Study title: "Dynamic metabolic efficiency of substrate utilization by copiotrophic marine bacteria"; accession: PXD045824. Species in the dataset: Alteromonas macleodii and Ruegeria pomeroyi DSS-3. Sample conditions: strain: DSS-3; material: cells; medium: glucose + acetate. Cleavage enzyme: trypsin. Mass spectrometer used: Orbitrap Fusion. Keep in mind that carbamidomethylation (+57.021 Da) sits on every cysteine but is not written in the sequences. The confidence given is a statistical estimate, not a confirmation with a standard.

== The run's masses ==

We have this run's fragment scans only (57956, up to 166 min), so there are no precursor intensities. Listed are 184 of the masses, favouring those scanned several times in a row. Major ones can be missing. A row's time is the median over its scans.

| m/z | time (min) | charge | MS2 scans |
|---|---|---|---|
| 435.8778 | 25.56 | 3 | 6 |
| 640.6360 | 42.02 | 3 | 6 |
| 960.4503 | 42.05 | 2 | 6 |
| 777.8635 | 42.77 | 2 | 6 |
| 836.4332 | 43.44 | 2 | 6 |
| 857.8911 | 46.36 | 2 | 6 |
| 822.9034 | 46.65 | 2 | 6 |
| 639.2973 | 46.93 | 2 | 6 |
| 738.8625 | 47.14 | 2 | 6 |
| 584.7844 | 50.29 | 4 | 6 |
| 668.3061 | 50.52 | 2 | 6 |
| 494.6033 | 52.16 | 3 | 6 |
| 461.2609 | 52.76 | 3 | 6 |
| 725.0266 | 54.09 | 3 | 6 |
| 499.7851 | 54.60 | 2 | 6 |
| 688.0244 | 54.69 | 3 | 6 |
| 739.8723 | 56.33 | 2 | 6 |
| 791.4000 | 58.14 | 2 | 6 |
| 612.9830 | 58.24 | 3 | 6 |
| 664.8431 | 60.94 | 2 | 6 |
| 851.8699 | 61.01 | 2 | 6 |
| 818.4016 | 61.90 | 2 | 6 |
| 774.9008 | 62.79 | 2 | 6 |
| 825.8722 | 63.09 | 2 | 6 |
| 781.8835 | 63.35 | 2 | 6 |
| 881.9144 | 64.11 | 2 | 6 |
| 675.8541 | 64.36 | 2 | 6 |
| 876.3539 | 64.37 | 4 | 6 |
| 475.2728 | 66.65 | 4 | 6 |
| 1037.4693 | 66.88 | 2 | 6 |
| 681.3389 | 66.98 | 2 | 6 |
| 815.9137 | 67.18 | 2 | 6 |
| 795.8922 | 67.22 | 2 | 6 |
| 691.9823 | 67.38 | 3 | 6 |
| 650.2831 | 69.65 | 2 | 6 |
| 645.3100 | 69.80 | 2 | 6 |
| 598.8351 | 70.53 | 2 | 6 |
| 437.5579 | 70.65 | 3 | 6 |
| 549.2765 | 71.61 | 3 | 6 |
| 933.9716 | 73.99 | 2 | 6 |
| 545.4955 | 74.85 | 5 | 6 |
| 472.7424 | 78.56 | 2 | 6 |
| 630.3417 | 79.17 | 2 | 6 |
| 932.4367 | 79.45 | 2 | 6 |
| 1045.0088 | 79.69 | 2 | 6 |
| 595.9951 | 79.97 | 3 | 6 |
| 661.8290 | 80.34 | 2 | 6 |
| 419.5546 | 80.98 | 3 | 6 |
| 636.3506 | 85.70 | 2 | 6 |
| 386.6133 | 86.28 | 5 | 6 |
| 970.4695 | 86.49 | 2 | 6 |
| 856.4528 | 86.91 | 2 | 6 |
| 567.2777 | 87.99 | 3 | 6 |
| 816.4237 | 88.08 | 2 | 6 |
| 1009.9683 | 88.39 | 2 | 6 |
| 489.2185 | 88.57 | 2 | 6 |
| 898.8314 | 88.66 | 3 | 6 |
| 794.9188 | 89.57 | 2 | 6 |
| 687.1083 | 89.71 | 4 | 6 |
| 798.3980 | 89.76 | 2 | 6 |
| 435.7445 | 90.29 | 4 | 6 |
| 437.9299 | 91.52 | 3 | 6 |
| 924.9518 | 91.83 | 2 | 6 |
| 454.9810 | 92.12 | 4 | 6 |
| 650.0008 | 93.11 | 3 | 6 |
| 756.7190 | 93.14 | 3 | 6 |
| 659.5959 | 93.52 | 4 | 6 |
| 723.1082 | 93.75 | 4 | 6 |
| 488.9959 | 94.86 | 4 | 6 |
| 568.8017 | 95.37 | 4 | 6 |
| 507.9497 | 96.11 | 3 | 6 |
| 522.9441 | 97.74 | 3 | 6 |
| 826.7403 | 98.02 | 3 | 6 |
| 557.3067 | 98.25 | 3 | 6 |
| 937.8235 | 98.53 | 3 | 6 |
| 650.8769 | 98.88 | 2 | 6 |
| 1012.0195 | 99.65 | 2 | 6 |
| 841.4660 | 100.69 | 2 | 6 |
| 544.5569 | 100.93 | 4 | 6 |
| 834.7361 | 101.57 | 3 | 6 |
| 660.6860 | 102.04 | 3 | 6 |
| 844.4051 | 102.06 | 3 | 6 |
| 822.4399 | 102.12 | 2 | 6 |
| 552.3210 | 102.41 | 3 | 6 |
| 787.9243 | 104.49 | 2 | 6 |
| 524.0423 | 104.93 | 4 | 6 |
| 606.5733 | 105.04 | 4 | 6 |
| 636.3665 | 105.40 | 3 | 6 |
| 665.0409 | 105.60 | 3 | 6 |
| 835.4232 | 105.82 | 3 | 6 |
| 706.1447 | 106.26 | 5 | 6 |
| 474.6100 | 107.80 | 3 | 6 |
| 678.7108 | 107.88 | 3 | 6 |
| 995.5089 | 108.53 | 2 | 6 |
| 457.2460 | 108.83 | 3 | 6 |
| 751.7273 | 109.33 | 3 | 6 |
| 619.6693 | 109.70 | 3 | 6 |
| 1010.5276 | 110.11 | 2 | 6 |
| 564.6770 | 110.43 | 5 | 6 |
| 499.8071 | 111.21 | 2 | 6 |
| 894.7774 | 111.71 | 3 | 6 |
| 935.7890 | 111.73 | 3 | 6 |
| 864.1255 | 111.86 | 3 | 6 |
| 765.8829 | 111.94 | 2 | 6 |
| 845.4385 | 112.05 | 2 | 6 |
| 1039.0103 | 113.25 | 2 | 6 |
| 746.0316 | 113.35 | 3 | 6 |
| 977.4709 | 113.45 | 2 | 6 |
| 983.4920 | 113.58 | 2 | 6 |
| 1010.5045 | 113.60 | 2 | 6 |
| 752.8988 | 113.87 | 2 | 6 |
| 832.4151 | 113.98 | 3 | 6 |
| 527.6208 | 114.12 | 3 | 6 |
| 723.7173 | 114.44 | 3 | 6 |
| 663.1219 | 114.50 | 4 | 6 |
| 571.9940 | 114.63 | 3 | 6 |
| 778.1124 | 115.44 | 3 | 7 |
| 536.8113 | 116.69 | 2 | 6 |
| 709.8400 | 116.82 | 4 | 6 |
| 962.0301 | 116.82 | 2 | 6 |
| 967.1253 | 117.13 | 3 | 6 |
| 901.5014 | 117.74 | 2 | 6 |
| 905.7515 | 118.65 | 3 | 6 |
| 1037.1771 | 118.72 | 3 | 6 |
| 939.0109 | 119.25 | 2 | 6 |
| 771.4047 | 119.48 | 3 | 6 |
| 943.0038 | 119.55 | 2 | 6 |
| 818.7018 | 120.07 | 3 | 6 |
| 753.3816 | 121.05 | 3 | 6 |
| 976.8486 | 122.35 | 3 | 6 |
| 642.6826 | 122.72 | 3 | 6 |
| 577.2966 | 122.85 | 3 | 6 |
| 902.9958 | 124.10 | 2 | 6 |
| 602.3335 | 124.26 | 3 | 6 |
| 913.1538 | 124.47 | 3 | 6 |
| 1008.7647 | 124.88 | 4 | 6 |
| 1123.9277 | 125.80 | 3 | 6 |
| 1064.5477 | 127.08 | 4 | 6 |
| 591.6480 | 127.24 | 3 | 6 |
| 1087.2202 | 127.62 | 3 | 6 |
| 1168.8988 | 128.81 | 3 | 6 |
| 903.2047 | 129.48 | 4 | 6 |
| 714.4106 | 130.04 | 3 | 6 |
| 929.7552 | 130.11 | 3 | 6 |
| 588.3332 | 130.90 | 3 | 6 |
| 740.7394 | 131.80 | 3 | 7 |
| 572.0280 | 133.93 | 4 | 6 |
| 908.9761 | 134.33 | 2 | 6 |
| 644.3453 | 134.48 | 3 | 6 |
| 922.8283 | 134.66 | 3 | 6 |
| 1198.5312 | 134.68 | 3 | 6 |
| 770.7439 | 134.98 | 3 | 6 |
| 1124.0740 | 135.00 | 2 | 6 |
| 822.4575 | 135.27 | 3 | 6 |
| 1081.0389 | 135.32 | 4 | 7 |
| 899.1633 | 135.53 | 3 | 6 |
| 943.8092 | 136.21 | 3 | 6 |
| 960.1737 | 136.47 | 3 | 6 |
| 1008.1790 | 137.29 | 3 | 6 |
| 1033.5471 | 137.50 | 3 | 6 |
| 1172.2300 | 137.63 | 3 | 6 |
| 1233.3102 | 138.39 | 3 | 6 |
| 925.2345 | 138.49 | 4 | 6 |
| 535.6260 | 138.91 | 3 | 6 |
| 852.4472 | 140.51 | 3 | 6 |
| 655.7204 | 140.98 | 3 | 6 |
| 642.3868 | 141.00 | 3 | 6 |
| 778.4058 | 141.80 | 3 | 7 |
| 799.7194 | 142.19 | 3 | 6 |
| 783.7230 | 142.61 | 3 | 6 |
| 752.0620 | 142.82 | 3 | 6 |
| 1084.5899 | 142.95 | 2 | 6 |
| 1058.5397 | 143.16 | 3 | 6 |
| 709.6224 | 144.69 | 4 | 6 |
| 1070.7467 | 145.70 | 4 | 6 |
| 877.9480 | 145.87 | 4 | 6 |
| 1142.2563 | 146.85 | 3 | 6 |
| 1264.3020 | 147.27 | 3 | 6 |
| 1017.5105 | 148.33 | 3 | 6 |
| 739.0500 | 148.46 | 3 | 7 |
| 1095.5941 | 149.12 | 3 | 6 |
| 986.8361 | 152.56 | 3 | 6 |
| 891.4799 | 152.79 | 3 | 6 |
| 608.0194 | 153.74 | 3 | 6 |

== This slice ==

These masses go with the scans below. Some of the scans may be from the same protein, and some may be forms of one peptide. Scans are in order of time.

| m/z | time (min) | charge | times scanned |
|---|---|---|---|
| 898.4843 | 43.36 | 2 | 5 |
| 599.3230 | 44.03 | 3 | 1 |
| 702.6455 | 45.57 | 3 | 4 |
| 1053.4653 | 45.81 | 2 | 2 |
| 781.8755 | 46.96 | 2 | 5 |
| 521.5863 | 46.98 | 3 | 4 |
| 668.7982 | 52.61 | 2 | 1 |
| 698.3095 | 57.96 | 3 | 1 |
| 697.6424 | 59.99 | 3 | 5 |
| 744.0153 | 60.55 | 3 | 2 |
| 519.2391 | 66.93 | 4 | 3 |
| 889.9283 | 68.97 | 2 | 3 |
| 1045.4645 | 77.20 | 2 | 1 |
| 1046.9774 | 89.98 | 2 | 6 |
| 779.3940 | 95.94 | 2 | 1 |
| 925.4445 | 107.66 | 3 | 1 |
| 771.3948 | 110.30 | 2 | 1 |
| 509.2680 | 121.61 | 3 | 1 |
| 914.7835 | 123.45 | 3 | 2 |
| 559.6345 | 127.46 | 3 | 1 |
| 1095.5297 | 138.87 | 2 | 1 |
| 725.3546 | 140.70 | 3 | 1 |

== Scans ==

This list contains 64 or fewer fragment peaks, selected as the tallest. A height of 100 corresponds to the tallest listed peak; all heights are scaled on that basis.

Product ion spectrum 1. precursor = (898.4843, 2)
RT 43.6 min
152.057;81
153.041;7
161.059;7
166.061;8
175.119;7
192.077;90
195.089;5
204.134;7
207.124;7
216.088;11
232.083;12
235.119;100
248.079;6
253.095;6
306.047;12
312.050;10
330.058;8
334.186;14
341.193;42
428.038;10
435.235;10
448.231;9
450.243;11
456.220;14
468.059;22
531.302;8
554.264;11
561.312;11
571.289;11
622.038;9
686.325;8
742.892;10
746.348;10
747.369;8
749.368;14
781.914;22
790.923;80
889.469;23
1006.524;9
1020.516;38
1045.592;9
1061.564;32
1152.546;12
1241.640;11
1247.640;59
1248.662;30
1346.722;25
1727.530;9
Proposed sequence: SKPHVNIGTIGHVDHGK
Est. probability: 0.99
Competing matches: n/a
Source protein: Elongation factor Tu (tuf1, Q5LMR5)
Explained peaks: y15++ (790.923), y12 (1247.640), y3 (341.193), y10 (1020.516), y13 (1346.722), prec-H2O++ (889.469), y15-H2O++ (781.914), int PHV (334.186), y4 (456.220), y7 (749.368), int PHVNI (561.312), b4 (450.243), int PHVN (448.231), b5-H2O (531.302), y2 (204.134)

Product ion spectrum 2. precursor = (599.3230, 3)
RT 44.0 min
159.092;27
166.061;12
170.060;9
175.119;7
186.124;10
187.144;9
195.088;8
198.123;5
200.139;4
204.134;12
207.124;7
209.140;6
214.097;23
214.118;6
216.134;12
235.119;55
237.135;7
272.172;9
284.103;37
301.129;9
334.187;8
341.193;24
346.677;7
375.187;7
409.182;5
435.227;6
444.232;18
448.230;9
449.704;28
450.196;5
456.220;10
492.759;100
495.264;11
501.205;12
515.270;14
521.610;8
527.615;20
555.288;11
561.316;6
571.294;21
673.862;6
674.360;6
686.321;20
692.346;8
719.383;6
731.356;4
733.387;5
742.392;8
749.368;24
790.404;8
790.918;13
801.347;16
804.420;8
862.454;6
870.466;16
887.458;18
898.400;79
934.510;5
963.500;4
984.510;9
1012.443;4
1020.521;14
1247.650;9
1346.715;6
The same neutral mass as scan 1, in a different charge state and at about the same time. Shared peaks include scan 1's y2, y3, y4, y7, y10, y12, y13 and y15++.
Proposed sequence: SKPHVNIGTIGHVDHGK
Est. probability: 0.99
Competing matches: n/a
Source protein: Elongation factor Tu (tuf1, Q5LMR5)
Explained peaks: y7 (749.368), y3 (341.193), y15+++ (527.615), y10 (1020.521), y15++ (790.918), b2 (216.134), y2 (204.134), y5 (555.288), y14+++ (495.264), y4 (456.220), y2-H2O (186.124), y12 (1247.650), int PHVN (448.230), int PHV (334.187), y6 (692.346), y14++ (742.392), y6++ (346.677), y7++ (375.187), int PHVNI (561.316), y8 (862.454), y13++ iso1 (674.360), y13++ (673.862), b14-H2O++ (719.383), y13 (1346.715), b2-H2O (198.123), b9 (934.510), y14-H2O++ (733.387), int GHVD (409.182), y7-H2O (731.356), y9 (963.500)
Further peaks fit a co-eluting peptide: WNPDDGQNPR (2+), giving y1 (175.119), y2 (272.172), b2 (301.129), y5 (571.294), y6 (686.321), y7 (801.347), y8 (898.400), y9 (1012.443)

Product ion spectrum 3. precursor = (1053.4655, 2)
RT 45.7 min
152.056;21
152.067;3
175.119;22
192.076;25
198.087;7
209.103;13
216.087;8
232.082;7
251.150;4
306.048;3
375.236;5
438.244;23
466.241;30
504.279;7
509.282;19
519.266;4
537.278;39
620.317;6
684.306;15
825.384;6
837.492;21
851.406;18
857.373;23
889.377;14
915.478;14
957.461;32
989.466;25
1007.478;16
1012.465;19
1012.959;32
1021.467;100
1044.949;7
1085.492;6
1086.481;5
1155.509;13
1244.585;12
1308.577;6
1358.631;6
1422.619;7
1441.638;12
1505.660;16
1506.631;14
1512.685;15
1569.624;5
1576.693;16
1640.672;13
Proposed sequence: GSALHAM(ox)NGTEPSM(ox)GEESIR
Est. probability: 0.90
Competing matches: n/a
Source protein: Elongation factor Tu (tuf1, Q5LMR5)
Explained peaks: y9 (1021.467), b6 (537.278), y9-CH4SO (957.461), b5 (466.241), a5 (438.244), y1 (175.119), a6 (509.282), y14-CH4SO (1505.660), y15-CH4SO (1576.693), b7 (684.306), y16++ (889.377), y13 (1422.619), y4 (504.279), prec-NH3++ (1044.949), b3-H2O (198.087), y12 (1308.577), b7-CH4SO (620.317), y3 (375.236), b6-H2O (519.266)

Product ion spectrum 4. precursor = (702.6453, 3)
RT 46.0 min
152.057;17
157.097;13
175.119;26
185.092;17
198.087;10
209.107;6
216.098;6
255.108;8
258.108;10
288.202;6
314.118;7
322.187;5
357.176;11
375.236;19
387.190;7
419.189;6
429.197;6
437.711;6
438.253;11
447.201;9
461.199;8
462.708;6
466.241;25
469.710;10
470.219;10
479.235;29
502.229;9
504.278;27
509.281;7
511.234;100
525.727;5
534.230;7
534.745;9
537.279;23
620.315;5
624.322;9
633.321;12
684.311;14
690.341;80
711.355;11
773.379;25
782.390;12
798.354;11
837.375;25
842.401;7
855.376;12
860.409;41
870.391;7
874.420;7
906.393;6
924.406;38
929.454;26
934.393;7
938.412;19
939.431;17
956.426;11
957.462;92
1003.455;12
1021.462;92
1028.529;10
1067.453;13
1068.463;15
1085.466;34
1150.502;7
Same neutral mass as scan 3, in a different charge state and at about the same time. The peaks in common include scan 3's b5, b6, b7, y1, y3, y4 and y9.
Proposed sequence: GSALHAM(ox)NGTEPSM(ox)GEESIR
Est. probability: 0.99
Competing matches: n/a
Source protein: Elongation factor Tu (tuf1, Q5LMR5)
Explained peaks: y9++ (511.234), y9-CH4SO (957.462), y9 (1021.462), y6 (690.341), y8-CH4SO (860.409), y8 (924.406), b11 (1085.466), y9-CH4SO++ (479.235), y4 (504.278), y1 (175.119), y7-CH4SO (773.379), y7 (837.375), b5 (466.241), b6 (537.279), b10-H2O (938.412), y3 (375.236), int PS (185.092), b11-H2O iso1 (1068.463), b7 (684.311), b11-H2O (1067.453), int PS-CO (157.097), y5 (633.321), b9 (855.376), y9-H2O (1003.455), b8 (798.354), b10 (956.426), b3-H2O (198.087), b10-H2O++ (469.710), y9-H2O++ (502.229), y10 (1150.502), b11-H2O++ (534.230), y7-CH4SO++ (387.190), a6 (509.281), y2 (288.202), b3 (216.098), y8++ (462.708), y8-H2O (906.393), y7++ (419.189), int ALH (322.187), b7-CH4SO (620.315)

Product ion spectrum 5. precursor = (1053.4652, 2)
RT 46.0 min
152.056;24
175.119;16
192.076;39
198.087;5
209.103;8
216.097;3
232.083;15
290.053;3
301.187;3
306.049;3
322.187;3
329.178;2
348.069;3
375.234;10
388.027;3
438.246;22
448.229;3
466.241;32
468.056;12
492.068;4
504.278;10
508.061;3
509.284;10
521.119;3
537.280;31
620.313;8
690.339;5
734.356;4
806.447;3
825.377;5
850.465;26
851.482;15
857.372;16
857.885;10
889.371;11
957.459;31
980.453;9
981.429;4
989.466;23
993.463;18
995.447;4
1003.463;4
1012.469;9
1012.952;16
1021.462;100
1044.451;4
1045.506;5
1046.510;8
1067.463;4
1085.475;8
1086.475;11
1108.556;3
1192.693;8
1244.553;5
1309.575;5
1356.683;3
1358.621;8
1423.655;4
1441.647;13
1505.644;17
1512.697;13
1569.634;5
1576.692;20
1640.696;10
The same precursor as scan 3 and at about the same time. Shared peaks include scan 3's b5, b6, y1, y3, y4, y9 and y16++.
Proposed sequence: GSALHAM(ox)NGTEPSM(ox)GEESIR
Est. probability: 0.99
Competing matches: n/a
Source protein: Elongation factor Tu (tuf1, Q5LMR5)
Explained peaks: y9 (1021.462), b5 (466.241), b6 (537.280), y9-CH4SO (957.459), a5 (438.246), y15-CH4SO (1576.692), y14-CH4SO (1505.644), y16-CH4SO++ (857.372), y1 (175.119), y16++ (889.371), a6 (509.284), y4 (504.278), y3 (375.234), y15 (1640.696), b7-CH4SO (620.313), y13-CH4SO (1358.621), b11 (1085.475), y6 (690.339), b3-H2O (198.087), y14 (1569.634), y9-H2O (1003.463), b11-H2O (1067.463), prec-H2O++ (1044.451), b8-CH4SO (734.356), y18++ (981.429), b3 (216.097), a4 (301.187), int ALH (322.187), b5-H2O (448.229), b4 (329.178)

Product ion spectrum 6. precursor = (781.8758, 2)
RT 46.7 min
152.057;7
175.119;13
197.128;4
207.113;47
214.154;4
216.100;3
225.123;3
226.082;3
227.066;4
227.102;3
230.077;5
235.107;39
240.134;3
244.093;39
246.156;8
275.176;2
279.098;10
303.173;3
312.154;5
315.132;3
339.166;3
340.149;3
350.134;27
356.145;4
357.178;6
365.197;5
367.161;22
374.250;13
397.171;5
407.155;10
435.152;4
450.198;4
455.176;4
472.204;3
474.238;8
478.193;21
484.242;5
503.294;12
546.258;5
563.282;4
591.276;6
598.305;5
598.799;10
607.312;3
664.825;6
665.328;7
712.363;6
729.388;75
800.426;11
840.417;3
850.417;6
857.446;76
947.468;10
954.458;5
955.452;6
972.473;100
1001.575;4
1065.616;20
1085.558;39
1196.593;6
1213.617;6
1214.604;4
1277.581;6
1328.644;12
Proposed sequence: AYDQIDGAPEEKAR
Est. probability: 0.99
Competing matches: n/a
Source protein: Elongation factor Tu (tuf1, Q5LMR5)
Explained peaks: y9 (972.473), y8 (857.446), y6 (729.388), a2 (207.113), int DQ (244.093), y10 (1085.558), b2 (235.107), b3 (350.134), b4 (478.193), y1 (175.119), y3 (374.250), y4 (503.294), y12 (1328.644), y7 (800.426), y11-NH3++ (598.799), int YD (279.098), int YDQ (407.155), y2 (246.156), y12++ iso1 (665.328), int DQI (357.178), y9-NH3 (955.452), b5 (591.276), y12++ (664.825), y11 (1213.617), y11-NH3 (1196.593), y6-NH3 (712.363), y11-H2O++ (598.305), int PEEK (484.242), y9-H2O (954.458), a5 (563.282), a4 (450.198), int PEE (356.145), int DQID (472.204), int PE (227.102), y8-NH3 (840.417), y11++ (607.312), int DQ-CO (216.100)

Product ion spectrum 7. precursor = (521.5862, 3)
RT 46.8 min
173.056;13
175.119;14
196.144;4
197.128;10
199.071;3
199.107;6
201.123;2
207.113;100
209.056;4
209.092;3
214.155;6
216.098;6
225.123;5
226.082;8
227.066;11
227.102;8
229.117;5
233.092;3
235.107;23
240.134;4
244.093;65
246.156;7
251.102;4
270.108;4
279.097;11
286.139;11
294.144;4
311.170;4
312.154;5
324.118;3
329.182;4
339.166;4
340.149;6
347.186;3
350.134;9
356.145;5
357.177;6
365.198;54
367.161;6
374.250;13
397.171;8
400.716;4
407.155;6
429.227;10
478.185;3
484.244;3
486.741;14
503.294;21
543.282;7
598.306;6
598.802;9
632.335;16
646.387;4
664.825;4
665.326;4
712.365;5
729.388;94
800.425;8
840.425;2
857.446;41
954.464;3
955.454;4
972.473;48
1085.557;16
The same neutral mass as scan 6, at another charge and at about the same time. The peaks in common include scan 6's y3, y4, y6, y7, y8, y9, y10 and y12++.
Proposed sequence: AYDQIDGAPEEKAR
Est. probability: 0.99
Competing matches: n/a
Source protein: Elongation factor Tu (tuf1, Q5LMR5)
Explained peaks: a2 (207.113), y6 (729.388), int DQ (244.093), y6++ (365.198), y9 (972.473), y8 (857.446), b2 (235.107), y4 (503.294), y5 (632.335), y10 (1085.557), y9++ (486.741), y1 (175.119), int DG (173.056), y3 (374.250), int YD (279.097), int IDG (286.139), y8++ (429.227), y11-NH3++ (598.802), b3 (350.134), int PE (227.102), y7 (800.425), y2 (246.156), y10++ (543.282), int DQI (357.177), y11-H2O++ (598.306), int DQ-CO (216.098), int PE-CO (199.107), int YDQ (407.155), int PEE (356.145), int ID (229.117), y6-NH3 (712.365), y7++ (400.716), int EKA-H2O (311.170), int EKA (329.182), y9-NH3 (955.454), int YD-CO (251.102), y12++ iso1 (665.326), y12++ (664.825), y9-H2O (954.464), int PE-H2O (209.092), int ID-CO (201.123), y8-NH3 (840.425)

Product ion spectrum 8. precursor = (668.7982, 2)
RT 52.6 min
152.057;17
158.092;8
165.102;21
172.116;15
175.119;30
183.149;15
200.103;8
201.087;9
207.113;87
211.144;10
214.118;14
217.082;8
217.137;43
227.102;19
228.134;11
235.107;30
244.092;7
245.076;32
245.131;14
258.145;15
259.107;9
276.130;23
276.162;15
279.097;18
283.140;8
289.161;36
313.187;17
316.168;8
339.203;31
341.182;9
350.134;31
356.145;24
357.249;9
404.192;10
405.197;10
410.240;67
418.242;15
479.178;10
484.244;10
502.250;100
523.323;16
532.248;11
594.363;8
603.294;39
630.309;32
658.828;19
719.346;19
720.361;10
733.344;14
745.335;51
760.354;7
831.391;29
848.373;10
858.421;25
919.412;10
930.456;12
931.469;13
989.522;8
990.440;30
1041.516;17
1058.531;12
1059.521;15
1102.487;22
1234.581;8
Compared with scan 6, this peptide measures about 226.16 Da lighter. Recurring here: scan 6's b2 and b3. Moved by the same mass: that scan's y12 to 1102.487 (y10 here).
Proposed sequence: AYDQ(deam)IDGAPEEK
Est. probability: 0.99
Competing matches: n/a
Source protein: Elongation factor Tu (tuf1, Q5LMR5)
Explained peaks: y4 (502.250), a2 (207.113), y7 (745.335), y6 (630.309), b3 (350.134), b2 (235.107), y8 (858.421), int PEE (356.145), y10 (1102.487), y2-H2O (258.145), y4-H2O (484.244), b4 (479.178), y3 (405.197), int DGA (244.092)

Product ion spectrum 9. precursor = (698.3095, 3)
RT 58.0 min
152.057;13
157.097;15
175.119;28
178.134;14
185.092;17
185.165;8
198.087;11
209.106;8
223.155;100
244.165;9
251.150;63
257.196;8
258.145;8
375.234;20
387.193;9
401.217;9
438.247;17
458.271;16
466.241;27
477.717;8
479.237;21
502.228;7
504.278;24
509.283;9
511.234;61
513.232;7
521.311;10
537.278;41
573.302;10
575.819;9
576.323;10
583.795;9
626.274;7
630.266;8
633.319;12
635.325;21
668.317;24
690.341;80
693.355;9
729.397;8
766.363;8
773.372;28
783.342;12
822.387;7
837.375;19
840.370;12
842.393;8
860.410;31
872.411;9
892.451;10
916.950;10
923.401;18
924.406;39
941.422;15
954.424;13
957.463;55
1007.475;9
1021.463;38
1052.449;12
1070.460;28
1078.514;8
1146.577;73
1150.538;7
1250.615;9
Proposed sequence: GSALHAMN(deam)GTEPSM(ox)GEESIR isolated at M+2
Est. probability: 0.90
Competing matches: n/a
Source protein: Elongation factor Tu (tuf1, Q5LMR5)
Explained peaks: int LH-CO (223.155), y6 (690.341), int LH (251.150), y9++ (511.234), y9-CH4SO (957.463), b6 (537.278), y8 (924.406), y9 (1021.463), y8-CH4SO (860.410), b11 (1070.460), y1 (175.119), b5 (466.241), y4 (504.278), b7 (668.317), y9-CH4SO++ (479.237), y3 (375.234), y7 (837.375), b10-H2O (923.401), int PS (185.092), a5 (438.247), int PS-CO (157.097), b10 (941.422), b11-H2O (1052.449), b9 (840.370), y5 (633.319), b8 (783.342), b3-H2O (198.087), a6 (509.283), y9-H2O++ (502.228), y11++ (626.274)

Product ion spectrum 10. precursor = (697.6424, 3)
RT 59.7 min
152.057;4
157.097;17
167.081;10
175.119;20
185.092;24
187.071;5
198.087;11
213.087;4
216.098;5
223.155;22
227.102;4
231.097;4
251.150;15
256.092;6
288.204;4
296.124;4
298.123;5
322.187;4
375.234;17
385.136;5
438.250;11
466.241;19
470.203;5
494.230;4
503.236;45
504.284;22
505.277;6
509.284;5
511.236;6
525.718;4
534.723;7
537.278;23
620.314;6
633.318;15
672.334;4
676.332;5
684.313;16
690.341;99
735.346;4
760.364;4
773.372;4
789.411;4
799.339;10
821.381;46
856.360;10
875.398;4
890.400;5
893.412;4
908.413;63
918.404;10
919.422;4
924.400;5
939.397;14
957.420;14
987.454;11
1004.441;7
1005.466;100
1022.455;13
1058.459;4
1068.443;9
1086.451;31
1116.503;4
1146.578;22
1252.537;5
Against scan 4, this peptide measures about 15.01 Da lighter. Recurring here: that scan's b5, b6, b7, y1, y2, y3, y5 and y6.
Proposed sequence: GSALHAM(ox)N(deam)GTEPSMGEESIR
Est. probability: 0.99
Competing matches: n/a
Source protein: Elongation factor Tu (tuf1, Q5LMR5)
Explained peaks: y9 (1005.466), y6 (690.341), y8 (908.413), y7 (821.381), y9++ (503.236), b11 (1086.451), int PS (185.092), b6 (537.278), int LH-CO (223.155), y1 (175.119), b5 (466.241), int PS-CO (157.097), y3 (375.234), b7 (684.313), int LH (251.150), y5 (633.318), b10-H2O (939.397), b11-CH4SO (1022.455), b3-H2O (198.087), y9-H2O (987.454), int PS-H2O (167.081), b8 (799.339), b9 (856.360), b11-H2O (1068.443), b11-H2O++ (534.723), b7-CH4SO (620.314), int GE (187.071), y8-H2O (890.400), b3 (216.098), b10-H2O++ (470.203), a6 (509.284), y2 (288.204), y10-H2O (1116.503), b8-CH4SO (735.346), int ALH (322.187), a11 (1058.459), y9-H2O++ (494.230), b10-CH4SO (893.412), int TE (231.097), int EP (227.102), y6-H2O (672.334), int TE-H2O (213.087)

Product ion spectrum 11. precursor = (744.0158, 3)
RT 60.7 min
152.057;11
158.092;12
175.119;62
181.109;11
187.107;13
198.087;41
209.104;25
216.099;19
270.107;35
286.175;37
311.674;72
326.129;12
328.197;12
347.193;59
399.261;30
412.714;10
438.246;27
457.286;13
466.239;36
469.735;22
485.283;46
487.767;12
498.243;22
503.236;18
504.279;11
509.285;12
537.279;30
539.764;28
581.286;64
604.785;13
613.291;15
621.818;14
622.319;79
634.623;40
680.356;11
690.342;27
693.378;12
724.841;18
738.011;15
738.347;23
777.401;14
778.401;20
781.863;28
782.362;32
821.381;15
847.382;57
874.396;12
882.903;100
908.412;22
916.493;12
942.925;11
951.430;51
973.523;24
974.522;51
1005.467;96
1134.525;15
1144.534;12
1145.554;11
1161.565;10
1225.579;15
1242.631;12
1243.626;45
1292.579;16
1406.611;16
Compared with scan 5, the neutral mass is about 124.11 Da heavier. Recurring here: that scan's y1, y4 and y6.
Proposed sequence: RGSALHAMNGTEPSMGEESIR
Est. probability: 0.99
Competing matches: n/a
Source protein: Elongation factor Tu (tuf1, Q5LMR5)
Explained peaks: y9 (1005.467), b6++ (311.674), y1 (175.119), b7++ (347.193), b5 (485.283), int GSA-H2O (198.087), b11-H2O++ (539.764), y6 (690.342), prec-NH3+++ (738.347), b10++ (498.243), y8 (908.412), b9++ (469.735), int GSA (216.099), y9++ (503.236), y13 (1406.611), y12 (1292.579), prec-H2O+++ (738.011), b12++ (613.291), b12 (1225.579), y7 (821.381), a5 (457.286), b7 (693.378), y1-NH3 (158.092), y4 (504.279), b8++ (412.714)

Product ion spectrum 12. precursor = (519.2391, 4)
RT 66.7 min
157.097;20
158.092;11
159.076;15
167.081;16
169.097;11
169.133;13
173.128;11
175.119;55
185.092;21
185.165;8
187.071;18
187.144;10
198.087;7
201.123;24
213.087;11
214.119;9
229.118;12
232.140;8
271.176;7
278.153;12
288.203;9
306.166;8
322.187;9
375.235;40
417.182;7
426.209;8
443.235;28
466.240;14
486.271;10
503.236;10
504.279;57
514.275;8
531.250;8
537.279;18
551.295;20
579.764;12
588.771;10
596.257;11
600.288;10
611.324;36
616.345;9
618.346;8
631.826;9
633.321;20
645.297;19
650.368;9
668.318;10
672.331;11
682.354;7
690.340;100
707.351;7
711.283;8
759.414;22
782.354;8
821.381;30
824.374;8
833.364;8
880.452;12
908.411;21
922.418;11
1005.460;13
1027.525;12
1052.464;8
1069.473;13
Against scan 4, this peptide measures about 31.99 Da lighter. The peaks in common include that scan's b5, b6, y1, y2, y3, y4, y5 and y6.
Proposed sequence: GSALHAMNGTEPSMGEESIR
Est. probability: 0.99
Competing matches: n/a
Source protein: Elongation factor Tu (tuf1, Q5LMR5)
Explained peaks: y6 (690.340), y4 (504.279), y1 (175.119), y3 (375.235), y7 (821.381), int SI (201.123), int PS (185.092), y8 (908.411), y5 (633.321), int PS-CO (157.097), int GE (187.071), b6 (537.279), int PS-H2O (167.081), int SA (159.076), b5 (466.240), b11 (1069.473), y9 (1005.460), b10-H2O (922.418), y1-NH3 (158.092), int SI-CO (173.128), y6-H2O (672.331), y4-H2O (486.271), b7 (668.318), y9++ (503.236), y2 (288.203), int ALH (322.187), b8 (782.354), b3-H2O (198.087), y2-NH3 (271.176)

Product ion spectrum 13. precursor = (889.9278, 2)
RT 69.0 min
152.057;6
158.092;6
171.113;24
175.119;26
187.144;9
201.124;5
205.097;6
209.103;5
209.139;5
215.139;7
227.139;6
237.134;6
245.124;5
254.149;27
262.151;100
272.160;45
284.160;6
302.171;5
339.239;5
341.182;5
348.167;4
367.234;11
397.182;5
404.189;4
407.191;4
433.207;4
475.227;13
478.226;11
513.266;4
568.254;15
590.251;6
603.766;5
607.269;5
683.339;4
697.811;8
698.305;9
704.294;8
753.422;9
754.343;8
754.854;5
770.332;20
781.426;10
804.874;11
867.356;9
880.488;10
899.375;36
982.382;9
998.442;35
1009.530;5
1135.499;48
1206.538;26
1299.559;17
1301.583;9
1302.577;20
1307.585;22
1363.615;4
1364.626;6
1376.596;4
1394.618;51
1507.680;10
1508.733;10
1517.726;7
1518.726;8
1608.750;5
Proposed sequence: GITISTAHVEYETDSR
Est. probability: 0.99
Competing matches: n/a
Source protein: Elongation factor Tu (tuf1, Q5LMR5)
Explained peaks: y2 (262.151), y12 (1394.618), y9 (1135.499), b3 (272.160), y7 (899.375), y8 (998.442), b3-H2O (254.149), y1 (175.119), y10 (1206.538), b2 (171.113), y11 (1307.585), y6 (770.332), y9++ (568.254), y4 (478.226), y14++ (804.874), b4-H2O (367.234), b9 (880.488), b8 (781.426), int IT-CO (187.144), a8 (753.422), y12++ (697.811), int IT (215.139), int HV (237.134), int TIS-H2O (284.160), y1-NH3 (158.092), int IS (201.124), y5 (607.269), int STAH (397.182), int HV-CO (209.139), y2-NH3 (245.124), int AH (209.103), y14 (1608.750), int TIS (302.171), b10 (1009.530), y10++ (603.766), y12-H2O (1376.596)

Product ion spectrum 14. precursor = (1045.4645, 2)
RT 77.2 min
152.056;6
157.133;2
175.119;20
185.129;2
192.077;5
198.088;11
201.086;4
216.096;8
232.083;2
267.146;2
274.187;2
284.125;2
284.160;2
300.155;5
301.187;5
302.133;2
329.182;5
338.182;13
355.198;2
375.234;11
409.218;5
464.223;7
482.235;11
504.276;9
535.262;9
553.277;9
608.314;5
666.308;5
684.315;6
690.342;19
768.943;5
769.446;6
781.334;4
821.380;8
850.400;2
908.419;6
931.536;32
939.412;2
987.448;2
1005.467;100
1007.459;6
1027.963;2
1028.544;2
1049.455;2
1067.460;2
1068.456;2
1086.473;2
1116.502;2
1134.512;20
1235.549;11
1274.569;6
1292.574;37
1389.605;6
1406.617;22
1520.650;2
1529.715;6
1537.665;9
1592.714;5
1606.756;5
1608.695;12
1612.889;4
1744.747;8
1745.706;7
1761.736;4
Relative to scan 4, this peptide measures about 16.00 Da lighter. The peaks in common include scan 4's b3, b7, y1, y3, y4 and y6. Moved by the same mass: that scan's y7 to 821.380, y8 to 908.419, y9 to 1005.467, y10 to 1134.512.
Proposed sequence: GSALH(ox)AMNGTEPSMGEESIR
Est. probability: 0.99
Competing matches: n/a
Source protein: Elongation factor Tu (tuf1, Q5LMR5)
Explained peaks: y9 (1005.467), y12 (1292.574), y13 (1406.617), y1 (175.119), y10 (1134.512), y6 (690.342), int ALH(ox) (338.182), y15 (1608.695), y3 (375.234), b3-H2O (198.088), y11 (1235.549), b5 (482.235), y4 (504.276), y14 (1537.665), b6-H2O (535.262), b6 (553.277), b3 (216.096), y7 (821.380), b5-H2O (464.223), y13-NH3 (1389.605), y8 (908.419), b7 (684.315), y12-H2O (1274.569), b7-H2O (666.308), a4 (301.187), int ALH(ox)A (409.218), b4 (329.182), y16 (1761.736), b8-NH3 (781.334), y9-H2O (987.448), int LH(ox) (267.146), int AL-CO (157.133), b11-H2O iso1 (1068.456), b11-H2O (1067.460), y10-H2O (1116.502), int AL (185.129), y14-NH3 (1520.650)

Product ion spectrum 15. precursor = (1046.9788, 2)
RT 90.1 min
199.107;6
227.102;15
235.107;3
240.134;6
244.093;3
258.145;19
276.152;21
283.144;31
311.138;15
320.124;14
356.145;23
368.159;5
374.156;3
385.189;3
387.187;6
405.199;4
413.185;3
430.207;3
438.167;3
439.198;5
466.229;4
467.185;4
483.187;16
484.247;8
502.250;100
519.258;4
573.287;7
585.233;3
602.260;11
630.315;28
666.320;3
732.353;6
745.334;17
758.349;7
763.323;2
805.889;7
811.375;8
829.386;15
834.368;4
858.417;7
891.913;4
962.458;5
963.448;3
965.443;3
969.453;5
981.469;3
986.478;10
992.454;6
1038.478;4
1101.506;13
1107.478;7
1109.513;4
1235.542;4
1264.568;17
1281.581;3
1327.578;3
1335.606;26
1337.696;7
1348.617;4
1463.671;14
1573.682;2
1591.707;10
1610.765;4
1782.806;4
Against scan 8, the neutral mass is about 756.36 Da heavier. The peaks in common include scan 8's y3, y4, y6, y7 and y8. Shifted by that mass: scan 8's b4 to 1235.542 (b10 here).
Proposed sequence: YFGDFKAYDQIDGAPEEK
Est. probability: 0.99
Competing matches: n/a
Source protein: Elongation factor Tu (tuf1, Q5LMR5)
Explained peaks: y4 (502.250), a2 (283.144), y6 (630.315), y12 (1335.606), int PEE (356.145), y2 (276.152), y2-H2O (258.145), y7 (745.334), y11 (1264.568), b4 (483.187), int PE (227.102), b7 (829.386), b2 (311.138), int FGD (320.124), y10 (1101.506), b14 (1591.707), y9 (986.478), b7-H2O (811.375), b6 (758.349), y14++ (805.889), y8 (858.417), b9 (1107.478), y5 (573.287), b8 (992.454), int PE-CO (199.107), y3-H2O (387.187), y13++ (732.353), y9-NH3 (969.453), b3 (368.159), b10 (1235.542), y3 (405.199), y14 (1610.765), b11 (1348.617), y16++ (891.913), y16 (1782.806), int DQ (244.093), y17++ (965.443), int AY (235.107), b14-H2O (1573.682)

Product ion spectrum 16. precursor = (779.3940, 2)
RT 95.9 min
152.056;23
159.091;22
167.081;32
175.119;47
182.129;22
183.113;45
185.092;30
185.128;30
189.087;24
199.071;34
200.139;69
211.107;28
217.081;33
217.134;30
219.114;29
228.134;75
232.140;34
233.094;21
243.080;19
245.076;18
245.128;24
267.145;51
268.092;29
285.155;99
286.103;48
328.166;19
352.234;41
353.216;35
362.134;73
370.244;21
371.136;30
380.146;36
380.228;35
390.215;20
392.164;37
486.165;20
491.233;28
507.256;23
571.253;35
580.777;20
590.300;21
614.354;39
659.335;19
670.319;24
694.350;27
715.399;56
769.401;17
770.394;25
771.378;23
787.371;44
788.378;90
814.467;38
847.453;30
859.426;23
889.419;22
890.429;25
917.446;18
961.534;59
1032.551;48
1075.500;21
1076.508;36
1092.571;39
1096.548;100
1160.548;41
Proposed sequence: QVGIPFM(ox)VVYM(ox)NK
Est. probability: 0.99
Competing matches: n/a
Source protein: Elongation factor Tu (tuf1, Q5LMR5)
Explained peaks: y9-CH4SO (1096.548), b3 (285.155), b2 (228.134), a2 (200.139), b3-H2O (267.145), y9 (1160.548), int PFM(ox) (392.164), b4-H2O (380.228), y4 (571.253), int PFM(ox)V (491.233), b2-NH3 (211.107), prec-H2O++ (770.394), y5 (670.319), y4-CH4SO (507.256), b7-H2O (771.378), int PFM(ox)VV (590.300), y9++ (580.777)

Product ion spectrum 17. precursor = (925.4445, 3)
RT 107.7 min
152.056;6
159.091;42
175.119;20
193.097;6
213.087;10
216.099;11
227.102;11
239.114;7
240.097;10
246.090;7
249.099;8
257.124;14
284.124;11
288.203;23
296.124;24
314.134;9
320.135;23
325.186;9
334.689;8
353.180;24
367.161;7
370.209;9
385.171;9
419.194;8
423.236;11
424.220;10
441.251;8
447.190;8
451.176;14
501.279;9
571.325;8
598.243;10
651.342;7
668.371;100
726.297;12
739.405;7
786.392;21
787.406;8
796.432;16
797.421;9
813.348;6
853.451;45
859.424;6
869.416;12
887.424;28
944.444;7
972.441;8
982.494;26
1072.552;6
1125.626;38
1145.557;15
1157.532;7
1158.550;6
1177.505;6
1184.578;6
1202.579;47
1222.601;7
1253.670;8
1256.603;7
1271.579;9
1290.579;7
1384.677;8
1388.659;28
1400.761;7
Proposed sequence: NM(ox)ITGAAQM(ox)DGAILVVNAADGPMPQTR
Est. probability: 0.60
Competing matches: n/a
Source protein: Elongation factor Tu (tuf1, Q5LMR5), if the peptide is right
Explained peaks: y7 (786.392), y1 (175.119), y4 (501.279), y11 (1157.532), y12 (1256.603)

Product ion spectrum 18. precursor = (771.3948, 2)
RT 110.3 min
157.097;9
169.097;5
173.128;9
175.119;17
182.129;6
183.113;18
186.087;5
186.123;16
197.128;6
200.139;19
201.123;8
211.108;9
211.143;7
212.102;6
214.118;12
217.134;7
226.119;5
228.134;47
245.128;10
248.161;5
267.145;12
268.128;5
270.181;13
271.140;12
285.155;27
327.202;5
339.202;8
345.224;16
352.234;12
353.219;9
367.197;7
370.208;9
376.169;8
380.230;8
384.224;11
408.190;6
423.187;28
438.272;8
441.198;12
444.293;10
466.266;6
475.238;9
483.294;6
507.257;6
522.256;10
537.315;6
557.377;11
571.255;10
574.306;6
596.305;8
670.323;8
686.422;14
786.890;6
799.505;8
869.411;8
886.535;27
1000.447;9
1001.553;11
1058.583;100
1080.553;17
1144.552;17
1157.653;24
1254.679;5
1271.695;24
Compared with scan 16, the neutral mass is about 16.00 Da lighter. Shared peaks include scan 16's b2, b3, y4 and y5. Moved by the same mass: that scan's y9 to 1144.552.
Proposed sequence: QVGIPFMVVYM(ox)NK
Est. probability: 0.99
Competing matches: n/a
Source protein: Elongation factor Tu (tuf1, Q5LMR5)
Explained peaks: b2 (228.134), b3 (285.155), a2 (200.139), y9 (1144.552), y9-CH4SO (1080.553), b3-H2O (267.145), y4 (571.255), b2-NH3 (211.108), int PFMV (475.238), b4-H2O (380.230), int PFM (376.169), y5 (670.323), y4-CH4SO (507.257), int PFMVV (574.306), y3 (408.190), b3-NH3 (268.128)
Further peaks fit a co-eluting peptide: GVINVGDSIEIVGIR (2+), giving b2 (157.097), y1 (175.119), b3 (270.181), y3 (345.224), b4 (384.224), y4 (444.293), b5 (483.294), y5 (557.377), y6 (686.422), y7 (799.505), y8 (886.535), y10 (1058.583), y11 (1157.653), y12 (1271.695)

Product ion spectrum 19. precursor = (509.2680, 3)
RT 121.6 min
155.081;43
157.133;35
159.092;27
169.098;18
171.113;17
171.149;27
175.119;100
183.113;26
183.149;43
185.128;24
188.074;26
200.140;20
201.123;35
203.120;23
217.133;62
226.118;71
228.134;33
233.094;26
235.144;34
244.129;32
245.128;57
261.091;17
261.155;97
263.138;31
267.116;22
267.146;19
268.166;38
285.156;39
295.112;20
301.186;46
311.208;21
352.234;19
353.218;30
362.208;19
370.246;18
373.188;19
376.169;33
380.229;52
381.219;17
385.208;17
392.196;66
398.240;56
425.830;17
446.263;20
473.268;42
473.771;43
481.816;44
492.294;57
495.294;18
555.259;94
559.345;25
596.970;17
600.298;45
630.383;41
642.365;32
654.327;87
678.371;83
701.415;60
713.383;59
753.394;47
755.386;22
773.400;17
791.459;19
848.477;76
Against scan 18, this peptide measures about 15.99 Da lighter. Recurring here: scan 18's b2 and b3. Shifted by that mass: scan 18's y3 to 392.196, y4 to 555.259, y5 to 654.327.
Proposed sequence: QVGIPFMVVYMNK
Est. probability: 0.99
Competing matches: n/a
Source protein: Elongation factor Tu (tuf1, Q5LMR5)
Explained peaks: y2 (261.155), y4 (555.259), y5 (654.327), y3 (392.196), b4 (398.240), b4-H2O (380.229), y6 (753.394), b3 (285.156), int GIP (268.166), b2 (228.134), int PFM (376.169), b6 (642.365), y2-NH3 (244.129), b7-H2O (755.386), a2 (200.140), b3-H2O (267.146), int VVY (362.208), a4 (370.246), b5 (495.294), b7 (773.400)

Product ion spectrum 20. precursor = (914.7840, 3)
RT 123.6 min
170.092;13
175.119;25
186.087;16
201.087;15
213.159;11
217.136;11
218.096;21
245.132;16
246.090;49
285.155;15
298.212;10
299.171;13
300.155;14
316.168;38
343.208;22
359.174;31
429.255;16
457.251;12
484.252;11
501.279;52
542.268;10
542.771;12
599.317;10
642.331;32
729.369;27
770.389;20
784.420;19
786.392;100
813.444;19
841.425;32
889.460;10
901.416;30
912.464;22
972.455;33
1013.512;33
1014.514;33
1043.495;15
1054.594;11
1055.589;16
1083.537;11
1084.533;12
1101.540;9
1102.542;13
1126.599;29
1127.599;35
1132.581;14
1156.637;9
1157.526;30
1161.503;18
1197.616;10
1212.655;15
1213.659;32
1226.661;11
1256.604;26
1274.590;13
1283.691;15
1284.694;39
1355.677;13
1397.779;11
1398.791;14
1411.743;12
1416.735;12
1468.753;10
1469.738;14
Proposed sequence: NMITGAAQMDGAILVVNAADGPMPQTR
Est. probability: 0.99
Competing matches: n/a
Source protein: Elongation factor Tu (tuf1, Q5LMR5)
Explained peaks: y7 (786.392), y4 (501.279), b2 (246.090), y9 (972.455), b3 (359.174), y11 (1157.526), y8 (901.416), y6 (729.369), y12 (1256.604), y1 (175.119), a2 (218.096), b12 (1161.503), int VNA (285.155), y10 (1043.495), y13 (1355.677), b13 (1274.590), y4-NH3 (484.252), int AIL (298.212), y14 (1468.753)

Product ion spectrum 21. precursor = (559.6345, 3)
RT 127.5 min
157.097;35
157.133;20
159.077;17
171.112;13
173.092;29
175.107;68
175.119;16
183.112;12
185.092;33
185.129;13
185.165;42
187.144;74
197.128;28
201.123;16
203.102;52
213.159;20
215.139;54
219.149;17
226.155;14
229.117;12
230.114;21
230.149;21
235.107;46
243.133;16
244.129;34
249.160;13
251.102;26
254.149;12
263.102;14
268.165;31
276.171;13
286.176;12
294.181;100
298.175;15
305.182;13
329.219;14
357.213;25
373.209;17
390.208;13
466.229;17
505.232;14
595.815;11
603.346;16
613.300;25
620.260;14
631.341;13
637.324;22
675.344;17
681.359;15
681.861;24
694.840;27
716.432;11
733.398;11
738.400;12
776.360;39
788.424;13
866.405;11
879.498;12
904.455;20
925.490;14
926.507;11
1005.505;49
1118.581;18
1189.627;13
Proposed sequence: TTLTAAITKYFGDFK
Est. probability: 0.99
Competing matches: n/a
Source protein: Elongation factor Tu (tuf1, Q5LMR5)
Explained peaks: y2 (294.181), a2 (175.107), b2 (203.102), y8 (1005.505), y6 (776.360), int TAA (244.129), b2-H2O (185.092), int LTA-H2O (268.165), y5 (613.300), int LTAA (357.213), y12++ iso1 (681.861), y7 (904.455), y9 (1118.581), y4 (466.229), y12++ (681.359), b3-H2O (298.175), y14++ (788.424), y2-H2O (276.171), y10 (1189.627), int LTA (286.176)

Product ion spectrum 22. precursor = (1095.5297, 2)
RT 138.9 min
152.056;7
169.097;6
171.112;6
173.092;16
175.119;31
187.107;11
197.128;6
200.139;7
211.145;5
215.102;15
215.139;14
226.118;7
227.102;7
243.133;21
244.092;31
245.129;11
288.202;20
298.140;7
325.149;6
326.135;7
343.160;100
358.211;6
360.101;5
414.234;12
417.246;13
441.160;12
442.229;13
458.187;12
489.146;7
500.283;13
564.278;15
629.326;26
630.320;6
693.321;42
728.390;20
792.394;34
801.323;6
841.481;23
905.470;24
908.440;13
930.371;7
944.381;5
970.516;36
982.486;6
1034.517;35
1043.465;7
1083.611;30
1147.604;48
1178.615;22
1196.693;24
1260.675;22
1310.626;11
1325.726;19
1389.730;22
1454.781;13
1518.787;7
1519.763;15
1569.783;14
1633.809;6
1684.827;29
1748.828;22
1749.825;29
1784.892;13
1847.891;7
Proposed sequence: VDQVDDEELLELVEM(ox)EIR
Est. probability: 0.99
Competing matches: n/a
Source protein: Elongation factor Tu (tuf1, Q5LMR5)
Explained peaks: b3 (343.160), y9 (1147.604), y5 (693.321), y8-CH4SO (970.516), y8 (1034.517), y6 (792.394), int DQ (244.092), y1 (175.119), y14 iso1 (1749.825), y14-CH4SO (1684.827), y5-CH4SO (629.326), y10-CH4SO (1196.693), y7 (905.470), y7-CH4SO (841.481), y14 (1748.828), y10 (1260.675), y11 (1389.730), int EL (243.133), y2 (288.202), y6-CH4SO (728.390), y11-CH4SO (1325.726), b2 (215.102), y4 (564.278), int EL-CO (215.139), b4 (442.229), y3 (417.246), y4-CH4SO (500.283), a4 (414.234), int DQVD (458.187), a2 (187.107), b9 (1043.465), int DDEE (489.146), y12 (1518.787), b8 (930.371), y15 (1847.891), b3-NH3 (326.135), b3-H2O (325.149), y13 (1633.809), b7 (801.323), int DDE (360.101)

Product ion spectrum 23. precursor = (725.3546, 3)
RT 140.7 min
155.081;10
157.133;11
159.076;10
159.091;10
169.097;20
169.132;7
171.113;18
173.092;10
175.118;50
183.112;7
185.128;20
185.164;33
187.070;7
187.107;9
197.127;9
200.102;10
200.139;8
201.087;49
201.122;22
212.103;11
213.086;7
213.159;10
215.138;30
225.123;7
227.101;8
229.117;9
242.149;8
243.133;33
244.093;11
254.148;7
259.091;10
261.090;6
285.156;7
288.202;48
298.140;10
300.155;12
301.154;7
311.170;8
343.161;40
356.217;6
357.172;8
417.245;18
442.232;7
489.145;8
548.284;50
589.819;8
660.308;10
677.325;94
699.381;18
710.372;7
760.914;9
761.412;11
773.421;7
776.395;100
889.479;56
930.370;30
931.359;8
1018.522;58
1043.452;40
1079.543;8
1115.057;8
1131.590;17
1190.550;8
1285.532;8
Against scan 22, this peptide measures about 16.00 Da lighter. Shared peaks include that scan's b3, b4, b8, b9, y1, y2 and y3. Moved by the same mass: scan 22's y4 to 548.284, y5 to 677.325, y6 to 776.395, y7 to 889.479, y8 to 1018.522.
Proposed sequence: VDQVDDEELLELVEMEIR
Est. probability: 0.99
Competing matches: n/a
Source protein: Elongation factor Tu (tuf1, Q5LMR5)
Explained peaks: y6 (776.395), y5 (677.325), y8 (1018.522), y7 (889.479), y4 (548.284), y1 (175.118), y2 (288.202), b9 (1043.452), b3 (343.161), int EL (243.133), int LV-CO (185.164), int EL-CO (215.138), b8 (930.370), int VE-CO (201.122), y3 (417.245), int DQ (244.093), int LV (213.159), int EE (259.091), y5-NH3 (660.308), a2 (187.107), int VE (229.117), int DDEE (489.145), b4 (442.232), int EL-H2O (225.123), int EM (261.090), int ELL (356.217)

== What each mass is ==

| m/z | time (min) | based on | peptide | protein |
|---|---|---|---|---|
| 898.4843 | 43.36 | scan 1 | SKPHVNIGTIGHVDHGK | tuf1 |
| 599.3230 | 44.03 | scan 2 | SKPHVNIGTIGHVDHGK | tuf1 |
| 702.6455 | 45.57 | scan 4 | GSALHAM(ox)NGTEPSM(ox)GEESIR | tuf1 |
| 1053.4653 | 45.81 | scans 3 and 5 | GSALHAM(ox)NGTEPSM(ox)GEESIR | tuf1 |
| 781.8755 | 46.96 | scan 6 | AYDQIDGAPEEKAR | tuf1 |
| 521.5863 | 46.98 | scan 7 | AYDQIDGAPEEKAR | tuf1 |
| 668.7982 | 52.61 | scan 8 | AYDQ(deam)IDGAPEEK | tuf1 |
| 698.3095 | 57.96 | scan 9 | GSALHAMN(deam)GTEPSM(ox)GEESIR isolated at M+2 | tuf1 |
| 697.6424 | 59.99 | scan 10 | GSALHAM(ox)N(deam)GTEPSMGEESIR | tuf1 |
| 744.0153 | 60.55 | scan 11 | RGSALHAMNGTEPSMGEESIR | tuf1 |
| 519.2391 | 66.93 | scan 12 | GSALHAMNGTEPSMGEESIR | tuf1 |
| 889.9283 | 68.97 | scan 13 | GITISTAHVEYETDSR | tuf1 |
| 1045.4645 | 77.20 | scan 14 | GSALH(ox)AMNGTEPSMGEESIR | tuf1 |
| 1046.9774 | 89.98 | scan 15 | YFGDFKAYDQIDGAPEEK | tuf1 |
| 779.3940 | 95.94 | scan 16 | QVGIPFM(ox)VVYM(ox)NK | tuf1 |
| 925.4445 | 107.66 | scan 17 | NM(ox)ITGAAQM(ox)DGAILVVNAADGPMPQTR (uncertain) | tuf1, if the peptide is right |
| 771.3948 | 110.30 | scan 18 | QVGIPFMVVYM(ox)NK | tuf1 |
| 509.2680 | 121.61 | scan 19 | QVGIPFMVVYMNK | tuf1 |
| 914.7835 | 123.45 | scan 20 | NMITGAAQMDGAILVVNAADGPMPQTR | tuf1 |
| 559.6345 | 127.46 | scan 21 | TTLTAAITKYFGDFK | tuf1 |
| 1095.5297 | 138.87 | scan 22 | VDQVDDEELLELVEM(ox)EIR | tuf1 |
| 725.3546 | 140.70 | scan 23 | VDQVDDEELLELVEMEIR | tuf1 |

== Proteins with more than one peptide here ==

- Scans 1, 2, 3, 4, 5, 6, 7, 8, 9, 10, 11, 12, 13, 14, 15, 16, 18, 19, 20, 21, 22 and 23: 11 peptides of Elongation factor Tu (tuf1, Q5LMR5). These scans cover residues 9-70, 86-112, 120-150 and 167-187 of its 391 residues. Scan 17 may belong here too.